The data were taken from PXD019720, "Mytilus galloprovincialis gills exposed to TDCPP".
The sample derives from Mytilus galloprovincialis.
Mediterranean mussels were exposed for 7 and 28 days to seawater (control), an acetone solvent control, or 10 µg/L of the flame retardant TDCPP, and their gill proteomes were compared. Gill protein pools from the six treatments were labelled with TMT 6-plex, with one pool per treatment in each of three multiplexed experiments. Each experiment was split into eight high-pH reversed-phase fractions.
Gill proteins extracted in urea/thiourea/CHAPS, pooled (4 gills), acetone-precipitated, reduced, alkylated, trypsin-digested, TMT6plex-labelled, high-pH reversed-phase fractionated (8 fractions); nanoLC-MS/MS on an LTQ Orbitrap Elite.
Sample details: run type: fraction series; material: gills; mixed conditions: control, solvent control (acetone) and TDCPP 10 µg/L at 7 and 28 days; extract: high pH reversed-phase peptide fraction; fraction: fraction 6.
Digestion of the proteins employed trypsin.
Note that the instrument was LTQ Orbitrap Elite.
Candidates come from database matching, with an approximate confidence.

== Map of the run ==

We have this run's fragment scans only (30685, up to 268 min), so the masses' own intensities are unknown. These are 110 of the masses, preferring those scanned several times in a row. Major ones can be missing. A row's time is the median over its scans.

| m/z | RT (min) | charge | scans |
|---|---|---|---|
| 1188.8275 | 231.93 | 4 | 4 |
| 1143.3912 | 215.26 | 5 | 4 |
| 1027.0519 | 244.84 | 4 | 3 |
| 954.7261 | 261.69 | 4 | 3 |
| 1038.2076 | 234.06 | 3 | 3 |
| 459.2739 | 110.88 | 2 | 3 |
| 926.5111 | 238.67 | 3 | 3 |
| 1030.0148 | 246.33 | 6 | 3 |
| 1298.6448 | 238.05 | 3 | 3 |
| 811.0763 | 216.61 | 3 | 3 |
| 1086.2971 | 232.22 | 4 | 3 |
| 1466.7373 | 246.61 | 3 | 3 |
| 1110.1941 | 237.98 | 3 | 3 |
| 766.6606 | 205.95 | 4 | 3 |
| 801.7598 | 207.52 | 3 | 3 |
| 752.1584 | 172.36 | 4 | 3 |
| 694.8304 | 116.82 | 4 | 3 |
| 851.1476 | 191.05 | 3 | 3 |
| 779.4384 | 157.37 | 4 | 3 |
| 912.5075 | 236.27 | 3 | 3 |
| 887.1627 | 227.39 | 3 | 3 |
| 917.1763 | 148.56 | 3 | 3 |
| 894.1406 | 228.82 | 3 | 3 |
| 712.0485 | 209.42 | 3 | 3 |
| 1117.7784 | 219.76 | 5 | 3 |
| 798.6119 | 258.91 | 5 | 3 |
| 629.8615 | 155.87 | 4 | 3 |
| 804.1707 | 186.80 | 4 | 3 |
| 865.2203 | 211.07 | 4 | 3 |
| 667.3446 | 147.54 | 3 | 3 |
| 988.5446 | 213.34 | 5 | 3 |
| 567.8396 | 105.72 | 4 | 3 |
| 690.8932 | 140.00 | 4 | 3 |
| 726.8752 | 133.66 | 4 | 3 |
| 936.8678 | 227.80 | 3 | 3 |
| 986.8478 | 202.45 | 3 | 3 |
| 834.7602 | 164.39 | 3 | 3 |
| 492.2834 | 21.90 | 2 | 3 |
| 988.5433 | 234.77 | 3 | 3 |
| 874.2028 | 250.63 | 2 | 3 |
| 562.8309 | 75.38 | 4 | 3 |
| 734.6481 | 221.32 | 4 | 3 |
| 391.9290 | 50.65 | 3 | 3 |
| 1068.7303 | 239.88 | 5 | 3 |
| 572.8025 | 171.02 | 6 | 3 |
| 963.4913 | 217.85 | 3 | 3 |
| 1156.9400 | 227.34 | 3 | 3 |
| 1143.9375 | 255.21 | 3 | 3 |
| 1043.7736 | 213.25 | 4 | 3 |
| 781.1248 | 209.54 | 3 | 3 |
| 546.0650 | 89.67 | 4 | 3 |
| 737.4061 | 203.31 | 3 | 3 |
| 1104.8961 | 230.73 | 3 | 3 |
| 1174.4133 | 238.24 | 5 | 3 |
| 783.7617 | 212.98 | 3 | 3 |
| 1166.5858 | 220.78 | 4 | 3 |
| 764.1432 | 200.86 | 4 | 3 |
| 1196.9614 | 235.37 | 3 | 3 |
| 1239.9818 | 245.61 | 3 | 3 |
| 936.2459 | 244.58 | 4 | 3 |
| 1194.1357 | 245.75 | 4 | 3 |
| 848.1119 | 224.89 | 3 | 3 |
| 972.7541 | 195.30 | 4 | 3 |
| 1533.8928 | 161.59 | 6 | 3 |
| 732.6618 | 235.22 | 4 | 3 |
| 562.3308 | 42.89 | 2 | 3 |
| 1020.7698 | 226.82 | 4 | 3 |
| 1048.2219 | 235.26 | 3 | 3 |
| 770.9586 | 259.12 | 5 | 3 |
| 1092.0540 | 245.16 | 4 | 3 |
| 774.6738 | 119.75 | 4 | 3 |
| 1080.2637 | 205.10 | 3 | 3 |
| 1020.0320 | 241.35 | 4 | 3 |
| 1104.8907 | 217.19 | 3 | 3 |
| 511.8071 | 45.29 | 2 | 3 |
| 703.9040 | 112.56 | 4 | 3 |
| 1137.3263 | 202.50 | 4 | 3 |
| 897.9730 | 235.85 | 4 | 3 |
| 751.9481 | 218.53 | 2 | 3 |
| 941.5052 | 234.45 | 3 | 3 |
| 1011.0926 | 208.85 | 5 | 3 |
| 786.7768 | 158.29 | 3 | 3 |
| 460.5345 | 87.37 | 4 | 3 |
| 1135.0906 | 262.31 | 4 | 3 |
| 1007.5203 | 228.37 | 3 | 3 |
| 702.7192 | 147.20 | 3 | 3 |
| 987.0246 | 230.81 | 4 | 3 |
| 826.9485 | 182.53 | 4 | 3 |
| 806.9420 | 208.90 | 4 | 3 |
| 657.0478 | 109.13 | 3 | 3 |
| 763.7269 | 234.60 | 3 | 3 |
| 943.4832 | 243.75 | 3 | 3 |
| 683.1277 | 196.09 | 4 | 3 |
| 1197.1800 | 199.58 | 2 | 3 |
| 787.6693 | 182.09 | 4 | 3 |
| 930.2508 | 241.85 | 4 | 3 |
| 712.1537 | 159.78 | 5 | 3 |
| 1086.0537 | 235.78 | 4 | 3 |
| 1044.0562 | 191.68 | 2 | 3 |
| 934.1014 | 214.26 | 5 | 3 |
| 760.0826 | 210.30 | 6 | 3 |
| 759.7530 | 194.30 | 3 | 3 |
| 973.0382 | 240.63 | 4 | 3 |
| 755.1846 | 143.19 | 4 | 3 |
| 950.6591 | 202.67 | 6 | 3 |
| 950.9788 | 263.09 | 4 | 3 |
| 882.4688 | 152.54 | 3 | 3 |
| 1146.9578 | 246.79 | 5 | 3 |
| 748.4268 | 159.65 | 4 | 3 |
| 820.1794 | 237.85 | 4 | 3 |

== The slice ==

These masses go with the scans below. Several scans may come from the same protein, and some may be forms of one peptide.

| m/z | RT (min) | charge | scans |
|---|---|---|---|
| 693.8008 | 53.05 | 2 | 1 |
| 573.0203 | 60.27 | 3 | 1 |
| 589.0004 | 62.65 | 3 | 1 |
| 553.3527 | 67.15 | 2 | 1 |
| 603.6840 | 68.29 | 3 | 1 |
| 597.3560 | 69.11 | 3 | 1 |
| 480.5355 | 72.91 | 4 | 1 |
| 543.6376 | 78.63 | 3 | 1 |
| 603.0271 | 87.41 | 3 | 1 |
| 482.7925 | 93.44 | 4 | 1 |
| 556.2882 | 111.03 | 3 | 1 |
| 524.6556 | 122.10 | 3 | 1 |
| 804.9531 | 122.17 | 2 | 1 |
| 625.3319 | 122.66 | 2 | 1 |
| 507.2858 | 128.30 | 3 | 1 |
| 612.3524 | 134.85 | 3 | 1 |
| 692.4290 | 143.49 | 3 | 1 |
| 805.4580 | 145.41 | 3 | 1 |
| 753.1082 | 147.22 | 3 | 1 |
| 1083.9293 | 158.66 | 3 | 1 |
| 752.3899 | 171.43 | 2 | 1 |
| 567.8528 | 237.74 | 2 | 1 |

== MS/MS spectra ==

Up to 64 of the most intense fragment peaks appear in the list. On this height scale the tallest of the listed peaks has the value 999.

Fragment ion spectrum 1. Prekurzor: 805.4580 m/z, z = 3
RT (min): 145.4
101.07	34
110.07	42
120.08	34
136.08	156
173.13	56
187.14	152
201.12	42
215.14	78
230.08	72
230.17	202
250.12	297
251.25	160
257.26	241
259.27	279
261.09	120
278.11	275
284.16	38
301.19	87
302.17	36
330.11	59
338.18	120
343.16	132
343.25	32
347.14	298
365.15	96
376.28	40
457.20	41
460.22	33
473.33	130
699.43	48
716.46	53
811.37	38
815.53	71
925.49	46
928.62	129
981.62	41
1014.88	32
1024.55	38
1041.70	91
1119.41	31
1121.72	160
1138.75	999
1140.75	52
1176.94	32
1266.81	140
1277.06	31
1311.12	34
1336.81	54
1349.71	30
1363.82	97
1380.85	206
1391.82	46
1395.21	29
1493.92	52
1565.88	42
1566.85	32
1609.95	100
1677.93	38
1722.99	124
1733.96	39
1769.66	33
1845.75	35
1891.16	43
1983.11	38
Peptide: NYSITINDLNQPLLVSRPK(tmt)
Estimated confidence: 99%
Fragment assignments: Q immonium (101.07), Y immonium (136.08), SI-CO internal (173.13), IT-CO internal (187.14), SI internal (201.12), IT internal (215.14), ND internal (230.08), intact tag (230.17), a2 (250.12), b2-NH3 (261.09), b2 (278.11), SIT-H2O internal (284.16), SIT internal (302.17), IND internal (343.16), b3-H2O (347.14), b3 (365.15), y1 (376.28), NDLN internal (457.20), b4-H2O (460.22), y2 (473.33), y4-NH3 (699.43), y4 (716.46), y5 (815.53), y6 (928.62), y7 (1041.70), y8-NH3 (1121.72), y8 (1138.75), y9 (1266.81), y10-NH3 (1363.82), y10 (1380.85)

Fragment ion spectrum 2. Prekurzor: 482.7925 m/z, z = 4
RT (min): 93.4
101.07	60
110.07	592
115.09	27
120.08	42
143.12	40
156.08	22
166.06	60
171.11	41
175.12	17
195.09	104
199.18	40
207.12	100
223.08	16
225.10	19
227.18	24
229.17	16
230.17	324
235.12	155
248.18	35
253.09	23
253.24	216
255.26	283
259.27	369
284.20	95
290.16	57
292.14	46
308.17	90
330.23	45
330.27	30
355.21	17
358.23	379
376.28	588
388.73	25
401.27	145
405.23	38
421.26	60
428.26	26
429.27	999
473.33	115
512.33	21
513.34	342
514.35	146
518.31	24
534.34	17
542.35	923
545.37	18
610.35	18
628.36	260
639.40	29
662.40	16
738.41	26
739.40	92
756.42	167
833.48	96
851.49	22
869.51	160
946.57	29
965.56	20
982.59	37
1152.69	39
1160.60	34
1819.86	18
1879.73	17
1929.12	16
Peptide: (tmt)-QALPHGLILQDHK(tmt)
Estimated confidence: 99%
Fragment assignments: Q immonium (101.07), H immonium (110.07), GL-CO internal (143.12), GL internal (171.11), HG internal (195.09), LI-CO internal (199.18), PH-CO internal (207.12), DH-CO internal (225.10), LI internal (227.18), intact tag (230.17), PH internal (235.12), DH internal (253.09), GLI internal (284.20), PHG internal (292.14), HGL internal (308.17), a1 (330.23), b1 (358.23), y1 (376.28), b5^2 (388.73), a2 (401.27), LPHG internal (405.23), HGLI internal (421.26), b2 (429.27), y2 (513.34), PHGLI internal (518.31), b3 (542.35), y3-H2O (610.35), y3 (628.36), b4 (639.40), y4-H2O (738.41), y4-NH3 (739.40), y4 (756.42), b6 (833.48), y5-H2O (851.49), y5 (869.51), b7 (946.57), y6-NH3 (965.56), y6 (982.59), y8 (1152.69)

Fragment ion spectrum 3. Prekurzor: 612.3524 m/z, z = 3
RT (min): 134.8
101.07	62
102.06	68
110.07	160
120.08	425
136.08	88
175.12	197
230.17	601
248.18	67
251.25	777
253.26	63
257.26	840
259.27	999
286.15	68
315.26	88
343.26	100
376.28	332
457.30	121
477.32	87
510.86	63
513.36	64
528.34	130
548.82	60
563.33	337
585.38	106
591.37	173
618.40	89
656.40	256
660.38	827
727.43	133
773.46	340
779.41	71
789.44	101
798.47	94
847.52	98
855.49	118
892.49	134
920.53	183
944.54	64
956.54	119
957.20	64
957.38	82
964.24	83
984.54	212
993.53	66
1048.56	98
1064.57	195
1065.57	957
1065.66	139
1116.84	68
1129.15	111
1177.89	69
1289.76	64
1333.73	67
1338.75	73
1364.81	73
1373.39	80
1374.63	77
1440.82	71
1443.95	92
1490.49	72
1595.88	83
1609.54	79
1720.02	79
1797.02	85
Peptide: (tmt)-QVAQAAGEFLNTK(tmt)
Estimated confidence: 99%
Fragment assignments: Q immonium (101.07), E immonium (102.06), F immonium (120.08), intact tag (230.17), y1 (376.28), b2 (457.30), y2 (477.32), b3 (528.34), y3 (591.37), b4 (656.40), b5 (727.43), b6 (798.47), b7 (855.49), a8 (956.54), b8 (984.54)

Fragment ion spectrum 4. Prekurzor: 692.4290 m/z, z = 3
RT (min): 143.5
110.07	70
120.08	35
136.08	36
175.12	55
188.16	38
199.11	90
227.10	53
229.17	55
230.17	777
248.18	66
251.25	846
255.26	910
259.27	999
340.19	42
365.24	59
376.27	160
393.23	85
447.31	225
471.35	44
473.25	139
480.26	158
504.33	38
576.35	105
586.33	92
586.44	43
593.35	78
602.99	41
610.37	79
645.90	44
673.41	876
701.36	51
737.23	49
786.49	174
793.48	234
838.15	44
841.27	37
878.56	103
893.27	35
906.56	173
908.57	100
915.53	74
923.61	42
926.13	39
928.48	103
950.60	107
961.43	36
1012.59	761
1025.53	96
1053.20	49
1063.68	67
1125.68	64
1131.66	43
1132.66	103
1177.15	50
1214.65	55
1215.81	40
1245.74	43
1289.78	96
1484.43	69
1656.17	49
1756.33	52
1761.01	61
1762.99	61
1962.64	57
Peptide: (tmt)-YSIK(tmt)LPELPEAK(tmt)
Estimated confidence: 99%
Fragment assignments: Y immonium (136.08), intact tag (230.17), LPE internal (340.19), a1 (365.24), y1 (376.27), b1 (393.23), y2 (447.31), b2 (480.26), y3 (576.35), b3 (593.35), y4 (673.41), y5 (786.49), y6 (915.53), b4 (950.60), y7 (1012.59), b5 (1063.68), y8 (1125.68), b7 (1289.78)

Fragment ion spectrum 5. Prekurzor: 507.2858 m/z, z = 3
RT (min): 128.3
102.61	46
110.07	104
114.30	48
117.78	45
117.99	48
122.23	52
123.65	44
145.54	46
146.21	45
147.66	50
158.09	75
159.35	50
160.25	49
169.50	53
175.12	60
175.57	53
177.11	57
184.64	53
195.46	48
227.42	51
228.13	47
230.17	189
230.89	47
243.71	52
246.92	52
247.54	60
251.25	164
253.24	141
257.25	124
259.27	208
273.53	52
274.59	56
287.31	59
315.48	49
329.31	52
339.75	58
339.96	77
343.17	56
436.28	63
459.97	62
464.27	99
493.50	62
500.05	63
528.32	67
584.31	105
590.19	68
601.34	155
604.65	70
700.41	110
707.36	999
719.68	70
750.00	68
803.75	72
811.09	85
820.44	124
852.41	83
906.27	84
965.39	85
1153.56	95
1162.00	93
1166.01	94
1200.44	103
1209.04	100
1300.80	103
Peptide: (tmt)-FSQDLVQINAR
Estimated confidence: 99%
Fragment assignments: y1-NH3 (158.09), y1 (175.12), intact tag (230.17), y3-NH3 (343.17), a2 (436.28), b2 (464.27), y5-NH3 (584.31), y5 (601.34), y6 (700.41), b4 (707.36), b5 (820.44)

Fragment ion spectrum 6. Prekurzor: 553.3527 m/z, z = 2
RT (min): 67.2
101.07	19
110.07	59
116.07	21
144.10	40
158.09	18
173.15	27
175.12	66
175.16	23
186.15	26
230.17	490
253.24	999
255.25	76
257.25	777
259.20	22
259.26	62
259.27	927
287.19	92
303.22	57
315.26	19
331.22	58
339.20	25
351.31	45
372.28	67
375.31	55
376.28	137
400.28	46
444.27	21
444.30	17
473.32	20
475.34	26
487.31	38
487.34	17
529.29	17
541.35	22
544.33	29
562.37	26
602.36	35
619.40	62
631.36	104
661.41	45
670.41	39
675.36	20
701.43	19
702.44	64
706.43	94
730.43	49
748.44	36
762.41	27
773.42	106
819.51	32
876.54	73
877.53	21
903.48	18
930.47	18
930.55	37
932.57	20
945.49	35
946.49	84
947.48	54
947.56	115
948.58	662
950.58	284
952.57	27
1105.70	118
Peptide: (tmt)-GLSGSVK(tmt)
Estimated confidence: 90%
Fragment assignments: intact tag (230.17), a1 (259.20), b1 (287.19), a2 (372.28), y1 (376.28), b2 (400.28), y2 (475.34), b3 (487.31), b4 (544.33), y3 (562.37), y4-NH3 (602.36), y4 (619.40), b5 (631.36), a6 (702.44), y5 (706.43), b6 (730.43), y6 (819.51), p (1105.70)

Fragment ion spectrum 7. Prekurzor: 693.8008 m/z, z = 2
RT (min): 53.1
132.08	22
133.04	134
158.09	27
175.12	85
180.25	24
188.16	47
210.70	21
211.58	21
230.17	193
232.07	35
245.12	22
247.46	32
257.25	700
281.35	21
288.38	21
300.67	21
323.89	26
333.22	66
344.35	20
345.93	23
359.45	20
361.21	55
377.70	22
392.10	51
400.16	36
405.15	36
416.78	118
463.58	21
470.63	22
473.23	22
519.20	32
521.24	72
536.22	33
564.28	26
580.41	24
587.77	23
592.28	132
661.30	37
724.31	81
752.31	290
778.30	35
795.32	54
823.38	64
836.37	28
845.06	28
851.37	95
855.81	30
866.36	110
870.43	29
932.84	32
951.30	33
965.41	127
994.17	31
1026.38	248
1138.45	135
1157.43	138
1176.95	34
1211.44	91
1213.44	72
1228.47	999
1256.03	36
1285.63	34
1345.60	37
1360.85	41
Peptide: none found

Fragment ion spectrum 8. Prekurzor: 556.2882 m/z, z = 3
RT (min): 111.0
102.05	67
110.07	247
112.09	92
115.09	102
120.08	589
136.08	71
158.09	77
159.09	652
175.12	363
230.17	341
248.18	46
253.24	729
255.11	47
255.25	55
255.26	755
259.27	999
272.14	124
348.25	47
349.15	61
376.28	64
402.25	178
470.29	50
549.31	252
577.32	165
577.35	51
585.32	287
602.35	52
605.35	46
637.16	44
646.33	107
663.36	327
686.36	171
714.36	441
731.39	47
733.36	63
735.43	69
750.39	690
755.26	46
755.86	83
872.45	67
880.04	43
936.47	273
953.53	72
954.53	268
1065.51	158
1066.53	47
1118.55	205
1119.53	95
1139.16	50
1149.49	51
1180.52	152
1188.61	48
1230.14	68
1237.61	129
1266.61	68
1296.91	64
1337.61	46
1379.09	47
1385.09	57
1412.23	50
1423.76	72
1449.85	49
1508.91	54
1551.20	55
Peptide: (tmt)-TRDEWSNFLNR
Estimated confidence: 99%
Fragment assignments: E immonium (102.05), R-NH3 immonium (112.09), F immonium (120.08), y1-NH3 (158.09), W immonium (159.09), y1 (175.12), intact tag (230.17), y2-NH3 (272.14), SNF internal (349.15), y3 (402.25), b2-NH3 (470.29), y4 (549.31), b3-NH3 (585.32), b3 (602.35), y5-NH3 (646.33), y5 (663.36), b4-NH3 (714.36), b4 (731.39), y6-NH3 (733.36), y6 (750.39), y7 (936.47), y8 (1065.51), b7 (1118.55)

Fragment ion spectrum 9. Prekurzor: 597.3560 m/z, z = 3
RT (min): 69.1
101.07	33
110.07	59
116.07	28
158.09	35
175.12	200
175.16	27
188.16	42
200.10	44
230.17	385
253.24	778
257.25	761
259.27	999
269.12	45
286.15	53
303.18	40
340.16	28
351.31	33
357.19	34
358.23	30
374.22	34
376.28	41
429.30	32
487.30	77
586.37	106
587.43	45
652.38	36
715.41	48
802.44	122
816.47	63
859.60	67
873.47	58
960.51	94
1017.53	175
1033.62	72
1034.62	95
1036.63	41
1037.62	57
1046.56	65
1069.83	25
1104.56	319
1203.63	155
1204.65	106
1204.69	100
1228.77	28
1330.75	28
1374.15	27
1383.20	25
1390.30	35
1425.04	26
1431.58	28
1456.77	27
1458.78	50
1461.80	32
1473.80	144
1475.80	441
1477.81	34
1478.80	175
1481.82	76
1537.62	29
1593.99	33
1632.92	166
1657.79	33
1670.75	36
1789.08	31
Peptide: (tmt)-K(tmt)VSGSASEVIAQR
Estimated confidence: 99%
Fragment assignments: Q immonium (101.07), y1-NH3 (158.09), y1 (175.12), intact tag (230.17), y2-NH3 (286.15), y2 (303.18), y3-NH3 (357.19), y3 (374.22), y4 (487.30), y5 (586.37), b1 (587.43), b9^2 (652.38), y6 (715.41), y7 (802.44), y8 (873.47), y9 (960.51), y10 (1017.53), y11 (1104.56), y12 (1203.63), b8 (1204.69)

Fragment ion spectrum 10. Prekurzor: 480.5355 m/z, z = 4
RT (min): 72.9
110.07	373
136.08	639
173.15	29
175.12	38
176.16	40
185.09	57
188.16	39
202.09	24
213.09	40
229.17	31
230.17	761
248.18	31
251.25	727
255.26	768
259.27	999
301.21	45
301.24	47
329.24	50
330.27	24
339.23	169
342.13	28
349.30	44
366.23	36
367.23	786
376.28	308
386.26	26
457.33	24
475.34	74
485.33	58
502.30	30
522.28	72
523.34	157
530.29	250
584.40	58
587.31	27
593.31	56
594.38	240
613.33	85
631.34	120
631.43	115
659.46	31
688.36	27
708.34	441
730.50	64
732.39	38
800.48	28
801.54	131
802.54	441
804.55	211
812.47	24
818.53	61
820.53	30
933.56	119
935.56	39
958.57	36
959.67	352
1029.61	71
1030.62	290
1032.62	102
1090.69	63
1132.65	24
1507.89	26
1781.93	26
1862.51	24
Peptide: (tmt)-HYTTPDELK(tmt)K(tmt)
Estimated confidence: 99%
Fragment assignments: H immonium (110.07), Y immonium (136.08), intact tag (230.17), a1 (339.23), PDE internal (342.13), b1 (367.23), y1 (376.28), a2 (502.30), b2 (530.29), y6^2 (594.38), b3-H2O (613.33), b3 (631.34), b4 (732.39), PDELK(tmt) internal (812.47), y5 (1090.69)

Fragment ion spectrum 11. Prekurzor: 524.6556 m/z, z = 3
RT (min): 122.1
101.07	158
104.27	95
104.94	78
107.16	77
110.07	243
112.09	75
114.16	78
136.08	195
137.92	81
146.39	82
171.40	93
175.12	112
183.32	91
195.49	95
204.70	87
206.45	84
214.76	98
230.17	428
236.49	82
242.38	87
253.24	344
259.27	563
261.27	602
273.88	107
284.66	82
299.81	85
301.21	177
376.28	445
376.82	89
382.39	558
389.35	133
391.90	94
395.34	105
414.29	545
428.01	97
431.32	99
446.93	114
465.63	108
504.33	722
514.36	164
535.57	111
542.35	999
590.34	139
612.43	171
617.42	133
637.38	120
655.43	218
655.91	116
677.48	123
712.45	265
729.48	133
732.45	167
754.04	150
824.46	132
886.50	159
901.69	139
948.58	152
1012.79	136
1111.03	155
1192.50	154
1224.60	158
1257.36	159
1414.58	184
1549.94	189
Peptide: (tmt)-ALQLGQDLQK(tmt)
Estimated confidence: 99%
Fragment assignments: Q immonium (101.07), intact tag (230.17), b1 (301.21), y1 (376.28), b2 (414.29), y2 (504.33), a3 (514.36), b3 (542.35), y3 (617.42), b4 (655.43), b5 (712.45), y4 (732.45)

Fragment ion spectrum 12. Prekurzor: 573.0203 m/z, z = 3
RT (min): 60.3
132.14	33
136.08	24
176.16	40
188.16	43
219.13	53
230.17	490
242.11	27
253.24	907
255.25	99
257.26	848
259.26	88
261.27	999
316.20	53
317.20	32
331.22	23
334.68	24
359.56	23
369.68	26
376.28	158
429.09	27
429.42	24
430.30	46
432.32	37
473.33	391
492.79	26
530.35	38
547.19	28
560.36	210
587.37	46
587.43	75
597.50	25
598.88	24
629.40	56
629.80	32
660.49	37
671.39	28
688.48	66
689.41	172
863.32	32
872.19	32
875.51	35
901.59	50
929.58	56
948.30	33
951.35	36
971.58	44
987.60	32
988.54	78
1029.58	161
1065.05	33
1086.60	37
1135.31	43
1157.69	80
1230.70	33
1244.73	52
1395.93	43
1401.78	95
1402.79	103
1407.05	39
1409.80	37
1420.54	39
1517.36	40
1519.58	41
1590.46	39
Peptide: (tmt)-K(tmt)TPGSVESPK(tmt)
Estimated confidence: 99%
Fragment assignments: intact tag (230.17), PGS internal (242.11), y1 (376.28), y2 (473.33), y3 (560.36), b1 (587.43), a2 (660.49), b9^2 (671.39), b2 (688.48), y4 (689.41), y6 (875.51), a5 (901.59), b5 (929.58), y8 (1029.58), b7 (1157.69), b8 (1244.73)

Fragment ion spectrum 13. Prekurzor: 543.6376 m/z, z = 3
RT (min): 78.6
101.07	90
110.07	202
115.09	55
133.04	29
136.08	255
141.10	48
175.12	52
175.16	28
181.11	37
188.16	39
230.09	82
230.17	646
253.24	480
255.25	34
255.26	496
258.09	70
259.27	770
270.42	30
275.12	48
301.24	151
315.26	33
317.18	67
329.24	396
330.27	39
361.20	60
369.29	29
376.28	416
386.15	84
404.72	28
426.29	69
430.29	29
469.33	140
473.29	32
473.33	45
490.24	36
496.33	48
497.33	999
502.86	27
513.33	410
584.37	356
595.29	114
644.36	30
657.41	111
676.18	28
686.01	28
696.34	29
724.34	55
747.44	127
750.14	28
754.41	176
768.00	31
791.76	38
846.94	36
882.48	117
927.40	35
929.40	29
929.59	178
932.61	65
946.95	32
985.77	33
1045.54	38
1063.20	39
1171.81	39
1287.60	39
Peptide: (tmt)-VPAPC(cam)QYAHK(tmt)
Estimated confidence: 99%
Fragment assignments: Q immonium (101.07), H immonium (110.07), C(cam) immonium (133.04), Y immonium (136.08), PC(cam)-CO internal (230.09), intact tag (230.17), PC(cam) internal (258.09), a1 (301.24), b1 (329.24), y1 (376.28), PC(cam)Q internal (386.15), b2 (426.29), a3 (469.33), b3 (497.33), y2 (513.33), y3 (584.37), y4 (747.44), b5 (754.41), b6 (882.48), b7 (1045.54)

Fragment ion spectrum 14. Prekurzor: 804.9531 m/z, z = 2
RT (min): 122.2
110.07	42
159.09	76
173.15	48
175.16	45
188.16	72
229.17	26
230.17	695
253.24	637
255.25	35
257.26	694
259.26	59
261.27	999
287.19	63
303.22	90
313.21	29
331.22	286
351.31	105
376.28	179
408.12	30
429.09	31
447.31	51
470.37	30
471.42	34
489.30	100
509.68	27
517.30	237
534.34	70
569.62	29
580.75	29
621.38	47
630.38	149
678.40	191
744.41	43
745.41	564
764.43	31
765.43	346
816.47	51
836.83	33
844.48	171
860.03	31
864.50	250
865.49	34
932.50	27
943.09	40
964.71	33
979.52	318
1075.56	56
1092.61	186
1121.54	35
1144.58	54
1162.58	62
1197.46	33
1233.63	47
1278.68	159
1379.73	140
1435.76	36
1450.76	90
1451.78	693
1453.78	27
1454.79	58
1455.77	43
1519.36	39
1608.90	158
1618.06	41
Peptide: (tmt)-TWIDVSGSSAK(tmt)
Estimated confidence: 99%
Fragment assignments: W immonium (159.09), intact tag (230.17), a1 (303.22), b1 (331.22), y1 (376.28), y2 (447.31), a2 (489.30), b2 (517.30), y3 (534.34), y4 (621.38), b3 (630.38), y5 (678.40), b4 (745.41), y6 (765.43), b5 (844.48), y7 (864.50), y8 (979.52), b8 (1075.56), y9 (1092.61), b9-H2O (1144.58), b10 (1233.63), y10 (1278.68), p (1608.90)

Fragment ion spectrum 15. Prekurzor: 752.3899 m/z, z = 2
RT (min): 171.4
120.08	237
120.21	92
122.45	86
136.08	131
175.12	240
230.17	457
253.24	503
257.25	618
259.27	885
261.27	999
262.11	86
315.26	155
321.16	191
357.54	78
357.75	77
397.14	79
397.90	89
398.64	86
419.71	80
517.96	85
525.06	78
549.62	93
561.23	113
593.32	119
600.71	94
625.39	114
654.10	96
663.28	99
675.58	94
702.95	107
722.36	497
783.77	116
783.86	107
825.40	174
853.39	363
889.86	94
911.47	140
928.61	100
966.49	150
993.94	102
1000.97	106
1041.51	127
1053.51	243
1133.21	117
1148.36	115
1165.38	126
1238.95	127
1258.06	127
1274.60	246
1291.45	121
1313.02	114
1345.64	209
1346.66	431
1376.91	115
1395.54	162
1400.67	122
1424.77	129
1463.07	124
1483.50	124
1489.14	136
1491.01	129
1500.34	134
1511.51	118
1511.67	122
Peptide: (tmt)-SFEEMLSIYR
Estimated confidence: 99%
Fragment assignments: F immonium (120.08), Y immonium (136.08), y1 (175.12), intact tag (230.17), y2-NH3 (321.16), b3 (593.32), b4 (722.36), a5 (825.40), b5 (853.39), y7 (911.47), b6 (966.49), b7 (1053.51)

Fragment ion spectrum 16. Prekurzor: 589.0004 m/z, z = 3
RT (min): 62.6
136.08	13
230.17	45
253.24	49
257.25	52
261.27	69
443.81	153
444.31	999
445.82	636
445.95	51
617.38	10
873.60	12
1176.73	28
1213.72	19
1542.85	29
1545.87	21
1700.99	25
Peptide: (tmt)-QLK(tmt)EQQMVM(ox)R
Estimated confidence: 30%
Alternative assignments: (tmt)-QLK(tmt)EQQM(ox)VMR, 30%
Localization is not certain.
Fragment assignments under the best match: intact tag (230.17), b6 (1213.72)

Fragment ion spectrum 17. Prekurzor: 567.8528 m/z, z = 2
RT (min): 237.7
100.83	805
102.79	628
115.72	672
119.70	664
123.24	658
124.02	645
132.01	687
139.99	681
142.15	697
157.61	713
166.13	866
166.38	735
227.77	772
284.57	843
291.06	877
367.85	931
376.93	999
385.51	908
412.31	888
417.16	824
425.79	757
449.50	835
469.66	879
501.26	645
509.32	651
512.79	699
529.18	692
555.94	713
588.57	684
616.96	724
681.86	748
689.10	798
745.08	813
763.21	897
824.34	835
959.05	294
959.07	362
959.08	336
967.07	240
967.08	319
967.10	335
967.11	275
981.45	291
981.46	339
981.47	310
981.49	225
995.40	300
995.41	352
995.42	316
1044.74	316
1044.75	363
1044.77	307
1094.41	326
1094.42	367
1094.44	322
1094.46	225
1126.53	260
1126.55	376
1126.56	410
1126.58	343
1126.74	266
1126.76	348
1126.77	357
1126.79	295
Peptide: no confident match

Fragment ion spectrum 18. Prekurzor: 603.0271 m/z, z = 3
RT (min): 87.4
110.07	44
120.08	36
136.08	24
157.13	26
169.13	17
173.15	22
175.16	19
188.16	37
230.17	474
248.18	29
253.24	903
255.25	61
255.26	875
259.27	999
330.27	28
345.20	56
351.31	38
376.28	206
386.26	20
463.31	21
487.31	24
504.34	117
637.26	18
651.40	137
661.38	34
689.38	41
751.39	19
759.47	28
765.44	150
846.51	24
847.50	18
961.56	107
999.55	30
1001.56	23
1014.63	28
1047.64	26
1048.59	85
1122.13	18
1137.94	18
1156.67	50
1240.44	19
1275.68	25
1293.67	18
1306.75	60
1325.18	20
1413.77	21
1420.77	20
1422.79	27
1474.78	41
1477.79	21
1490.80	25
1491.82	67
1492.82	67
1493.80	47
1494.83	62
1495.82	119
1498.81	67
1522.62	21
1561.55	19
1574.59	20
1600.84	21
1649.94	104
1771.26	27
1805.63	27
Peptide: (tmt)-DGK(tmt)SPVNFQK(tmt)
Estimated confidence: 99%
Fragment assignments: F immonium (120.08), intact tag (230.17), b1 (345.20), y1 (376.28), y2-NH3 (487.31), y2 (504.34), y3 (651.40), b3 (759.47), y4 (765.44), b4 (846.51), y6 (961.56), y7 (1048.59), b7 (1156.67), b9-H2O (1413.77)

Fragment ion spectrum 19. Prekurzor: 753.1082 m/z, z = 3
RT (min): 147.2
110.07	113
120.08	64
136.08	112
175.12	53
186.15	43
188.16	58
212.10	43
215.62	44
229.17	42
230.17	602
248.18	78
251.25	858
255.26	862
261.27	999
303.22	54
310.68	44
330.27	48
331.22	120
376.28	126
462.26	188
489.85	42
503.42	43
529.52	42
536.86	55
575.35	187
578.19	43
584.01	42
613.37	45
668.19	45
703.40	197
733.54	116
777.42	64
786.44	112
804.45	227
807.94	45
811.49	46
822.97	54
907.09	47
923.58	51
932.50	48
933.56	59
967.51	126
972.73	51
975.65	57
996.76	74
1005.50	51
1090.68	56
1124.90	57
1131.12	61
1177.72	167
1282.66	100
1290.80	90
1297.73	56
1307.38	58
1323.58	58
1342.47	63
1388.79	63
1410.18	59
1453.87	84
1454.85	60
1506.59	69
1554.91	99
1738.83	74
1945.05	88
Peptide: (tmt)-TMIQTYLSDEIK(tmt)K(tmt)
Estimated confidence: 99%
Fragment assignments: Y immonium (136.08), intact tag (230.17), a1 (303.22), b1 (331.22), y1 (376.28), b2 (462.26), b3 (575.35), b4 (703.40), y2 (733.54), b5-H2O (786.44), b5 (804.45), b6 (967.51), y4 (975.65), y5 (1090.68), y6 (1177.72), b9 (1282.66), y7 (1290.80), y8 (1453.87), y9 (1554.91)

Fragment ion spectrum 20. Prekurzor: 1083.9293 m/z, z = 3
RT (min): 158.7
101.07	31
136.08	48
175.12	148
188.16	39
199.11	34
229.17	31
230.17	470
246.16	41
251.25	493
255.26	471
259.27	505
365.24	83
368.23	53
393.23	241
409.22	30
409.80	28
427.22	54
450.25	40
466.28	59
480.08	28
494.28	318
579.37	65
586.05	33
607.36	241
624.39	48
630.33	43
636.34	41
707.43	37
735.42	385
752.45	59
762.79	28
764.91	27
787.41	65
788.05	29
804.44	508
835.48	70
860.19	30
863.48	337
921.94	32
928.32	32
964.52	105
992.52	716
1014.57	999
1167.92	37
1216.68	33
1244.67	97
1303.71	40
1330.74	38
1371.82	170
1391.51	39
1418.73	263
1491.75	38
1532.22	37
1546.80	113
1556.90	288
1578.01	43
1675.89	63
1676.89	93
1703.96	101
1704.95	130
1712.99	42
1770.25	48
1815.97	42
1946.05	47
Peptide: (tmt)-YTLQQEPTLDQFGQK(tmt)PIPANIYAR
Estimated confidence: 99%
Fragment assignments: Q immonium (101.07), Y immonium (136.08), y1 (175.12), PT internal (199.11), intact tag (230.17), y2 (246.16), a1 (365.24), b1 (393.23), y3 (409.22), PTLD internal (427.22), a2 (466.28), b2 (494.28), a3 (579.37), b3 (607.36), PANIYA internal (630.33), y5 (636.34), a4 (707.43), b4 (735.42), y7-NH3 (787.41), y7 (804.44), b5 (863.48), a6 (964.52), b6 (992.52), y9 (1014.57), b9 (1303.71), y10 (1371.82), b10 (1418.73), b11 (1546.80), y12 (1556.90)

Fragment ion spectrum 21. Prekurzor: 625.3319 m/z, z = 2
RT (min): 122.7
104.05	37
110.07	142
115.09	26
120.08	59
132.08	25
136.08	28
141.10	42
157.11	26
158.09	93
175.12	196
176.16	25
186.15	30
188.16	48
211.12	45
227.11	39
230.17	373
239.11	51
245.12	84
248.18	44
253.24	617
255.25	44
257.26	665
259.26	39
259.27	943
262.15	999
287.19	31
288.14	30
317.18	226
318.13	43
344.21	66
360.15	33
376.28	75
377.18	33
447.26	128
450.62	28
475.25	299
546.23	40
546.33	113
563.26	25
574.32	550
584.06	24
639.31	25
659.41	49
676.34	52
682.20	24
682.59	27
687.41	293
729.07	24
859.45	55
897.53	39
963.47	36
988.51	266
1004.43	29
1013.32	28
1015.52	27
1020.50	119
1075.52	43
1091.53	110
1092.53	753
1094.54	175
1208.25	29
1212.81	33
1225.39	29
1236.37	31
Peptide: (tmt)-GGMVLWDSR
Estimated confidence: 99%
Fragment assignments: M immonium (104.05), y1-H2O (157.11), y1-NH3 (158.09), y1 (175.12), intact tag (230.17), y2-NH3 (245.12), y2 (262.15), b1 (287.19), GMV internal (288.14), b2 (344.21), y3-NH3 (360.15), y3 (377.18), a3 (447.26), b3 (475.25), y4-NH3 (546.23), a4 (546.33), y4 (563.26), b4 (574.32), a5 (659.41), y5 (676.34), b5 (687.41), y8 (963.47), b7 (988.51)

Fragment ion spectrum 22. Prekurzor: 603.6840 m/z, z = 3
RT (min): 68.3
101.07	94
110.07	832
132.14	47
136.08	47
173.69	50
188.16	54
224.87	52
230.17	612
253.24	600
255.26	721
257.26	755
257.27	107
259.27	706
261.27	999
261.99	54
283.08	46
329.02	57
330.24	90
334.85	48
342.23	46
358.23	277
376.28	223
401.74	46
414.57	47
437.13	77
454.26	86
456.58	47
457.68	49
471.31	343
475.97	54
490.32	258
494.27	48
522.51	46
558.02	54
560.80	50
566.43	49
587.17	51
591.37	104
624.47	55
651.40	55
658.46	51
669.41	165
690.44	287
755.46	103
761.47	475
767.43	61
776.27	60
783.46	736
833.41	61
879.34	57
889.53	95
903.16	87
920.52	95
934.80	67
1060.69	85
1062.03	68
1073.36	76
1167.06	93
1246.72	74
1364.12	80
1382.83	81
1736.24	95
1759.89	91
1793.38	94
Peptide: (tmt)-QLPTNHQASLNK(tmt)
Estimated confidence: 99%
Fragment assignments: Q immonium (101.07), H immonium (110.07), intact tag (230.17), a1 (330.24), b1 (358.23), y1 (376.28), y9^3 (414.57), b2 (471.31), y2 (490.32), b4-H2O (651.40), b4 (669.41), y4 (690.44), a5 (755.46), y5 (761.47), b5 (783.46), y6 (889.53), b6 (920.52)

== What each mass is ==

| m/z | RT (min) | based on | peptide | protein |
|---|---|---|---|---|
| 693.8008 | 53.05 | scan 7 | unknown | - |
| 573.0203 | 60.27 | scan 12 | (tmt)-K(tmt)TPGSVESPK(tmt) | non-specific serine/threonine protein kinase (A0A8B6CJ65) |
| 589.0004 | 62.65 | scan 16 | (tmt)-QLK(tmt)EQQMVM(ox)R (only a guess) | Protein transport protein SEC61 subunit alpha (A0A8B6CQ13), if the peptide is right |
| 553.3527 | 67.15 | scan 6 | (tmt)-GLSGSVK(tmt) | Uncharacterized protein (A0A8B6GK39) |
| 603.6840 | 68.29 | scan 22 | (tmt)-QLPTNHQASLNK(tmt) | Protein kinase domain-containing protein (A0A8B6DNX4) |
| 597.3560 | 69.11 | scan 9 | (tmt)-K(tmt)VSGSASEVIAQR | Protein kinase domain-containing protein (A0A8B6DNX4) |
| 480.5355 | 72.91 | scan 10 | (tmt)-HYTTPDELK(tmt)K(tmt) | TEPP protein (A0A8B6EWV8) |
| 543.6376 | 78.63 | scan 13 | (tmt)-VPAPC(cam)QYAHK(tmt) | Aubergine (A0A8B6G8F3) |
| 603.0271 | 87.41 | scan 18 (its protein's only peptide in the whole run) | (tmt)-DGK(tmt)SPVNFQK(tmt) | Transgelin-like protein-6 (A0A0K0YB42) (rests on one peptide) |
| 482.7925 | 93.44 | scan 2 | (tmt)-QALPHGLILQDHK(tmt) | Protein kinase domain-containing protein (A0A8B6DNX4) |
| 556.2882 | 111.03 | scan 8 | (tmt)-TRDEWSNFLNR | TEPP protein (A0A8B6EWV8) |
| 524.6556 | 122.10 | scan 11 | (tmt)-ALQLGQDLQK(tmt) | Integrin-linked kinase (A0A8B6DHU9) |
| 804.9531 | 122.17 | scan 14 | (tmt)-TWIDVSGSSAK(tmt) | Protein transport protein SEC61 subunit alpha (A0A8B6CQ13) |
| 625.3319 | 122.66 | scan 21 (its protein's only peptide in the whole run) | (tmt)-GGMVLWDSR | Uncharacterized protein (A0A8B6G3A9) (rests on one peptide) |
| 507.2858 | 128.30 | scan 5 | (tmt)-FSQDLVQINAR | Aubergine (A0A8B6G8F3) |
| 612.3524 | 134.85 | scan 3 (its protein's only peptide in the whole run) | (tmt)-QVAQAAGEFLNTK(tmt) | Cohesin complex subunit SA-1/2 (A0A8B6F8G9) (rests on one peptide) |
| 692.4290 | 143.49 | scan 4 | (tmt)-YSIK(tmt)LPELPEAK(tmt) | TEPP protein (A0A8B6EWV8) |
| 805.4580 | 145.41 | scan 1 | NYSITINDLNQPLLVSRPK(tmt) | Aubergine (A0A8B6G8F3) |
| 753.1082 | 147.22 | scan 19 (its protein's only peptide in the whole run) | (tmt)-TMIQTYLSDEIK(tmt)K(tmt) | Coiled-coil domain-containing protein 189 (A0A8B6HFV4) (rests on one peptide) |
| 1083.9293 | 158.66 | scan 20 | (tmt)-YTLQQEPTLDQFGQK(tmt)PIPANIYAR | TEPP protein (A0A8B6EWV8) |
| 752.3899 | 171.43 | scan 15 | (tmt)-SFEEMLSIYR | Protein kinase domain-containing protein (A0A8B6DNX4) |
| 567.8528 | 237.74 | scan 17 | unknown | - |

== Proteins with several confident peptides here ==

- Scans 1, 5 and 13: 3 peptides of Aubergine (MGAL_10B073040, A0A8B6G8F3). These scans cover residues 359-377, 454-464 and 898-907 of its 931 residues.
- Scans 2, 9, 15 and 22: 4 peptides of Protein kinase domain-containing protein (MGAL_10B041998, A0A8B6DNX4). These scans cover residues 88-109, 345-357 and 477-489 of its 981 residues.
- Scans 4, 8, 10 and 20: 4 peptides of TEPP protein (MGAL_10B057165, A0A8B6EWV8). These scans cover residues 107-127, 132-143 and 165-188 of its 206 residues.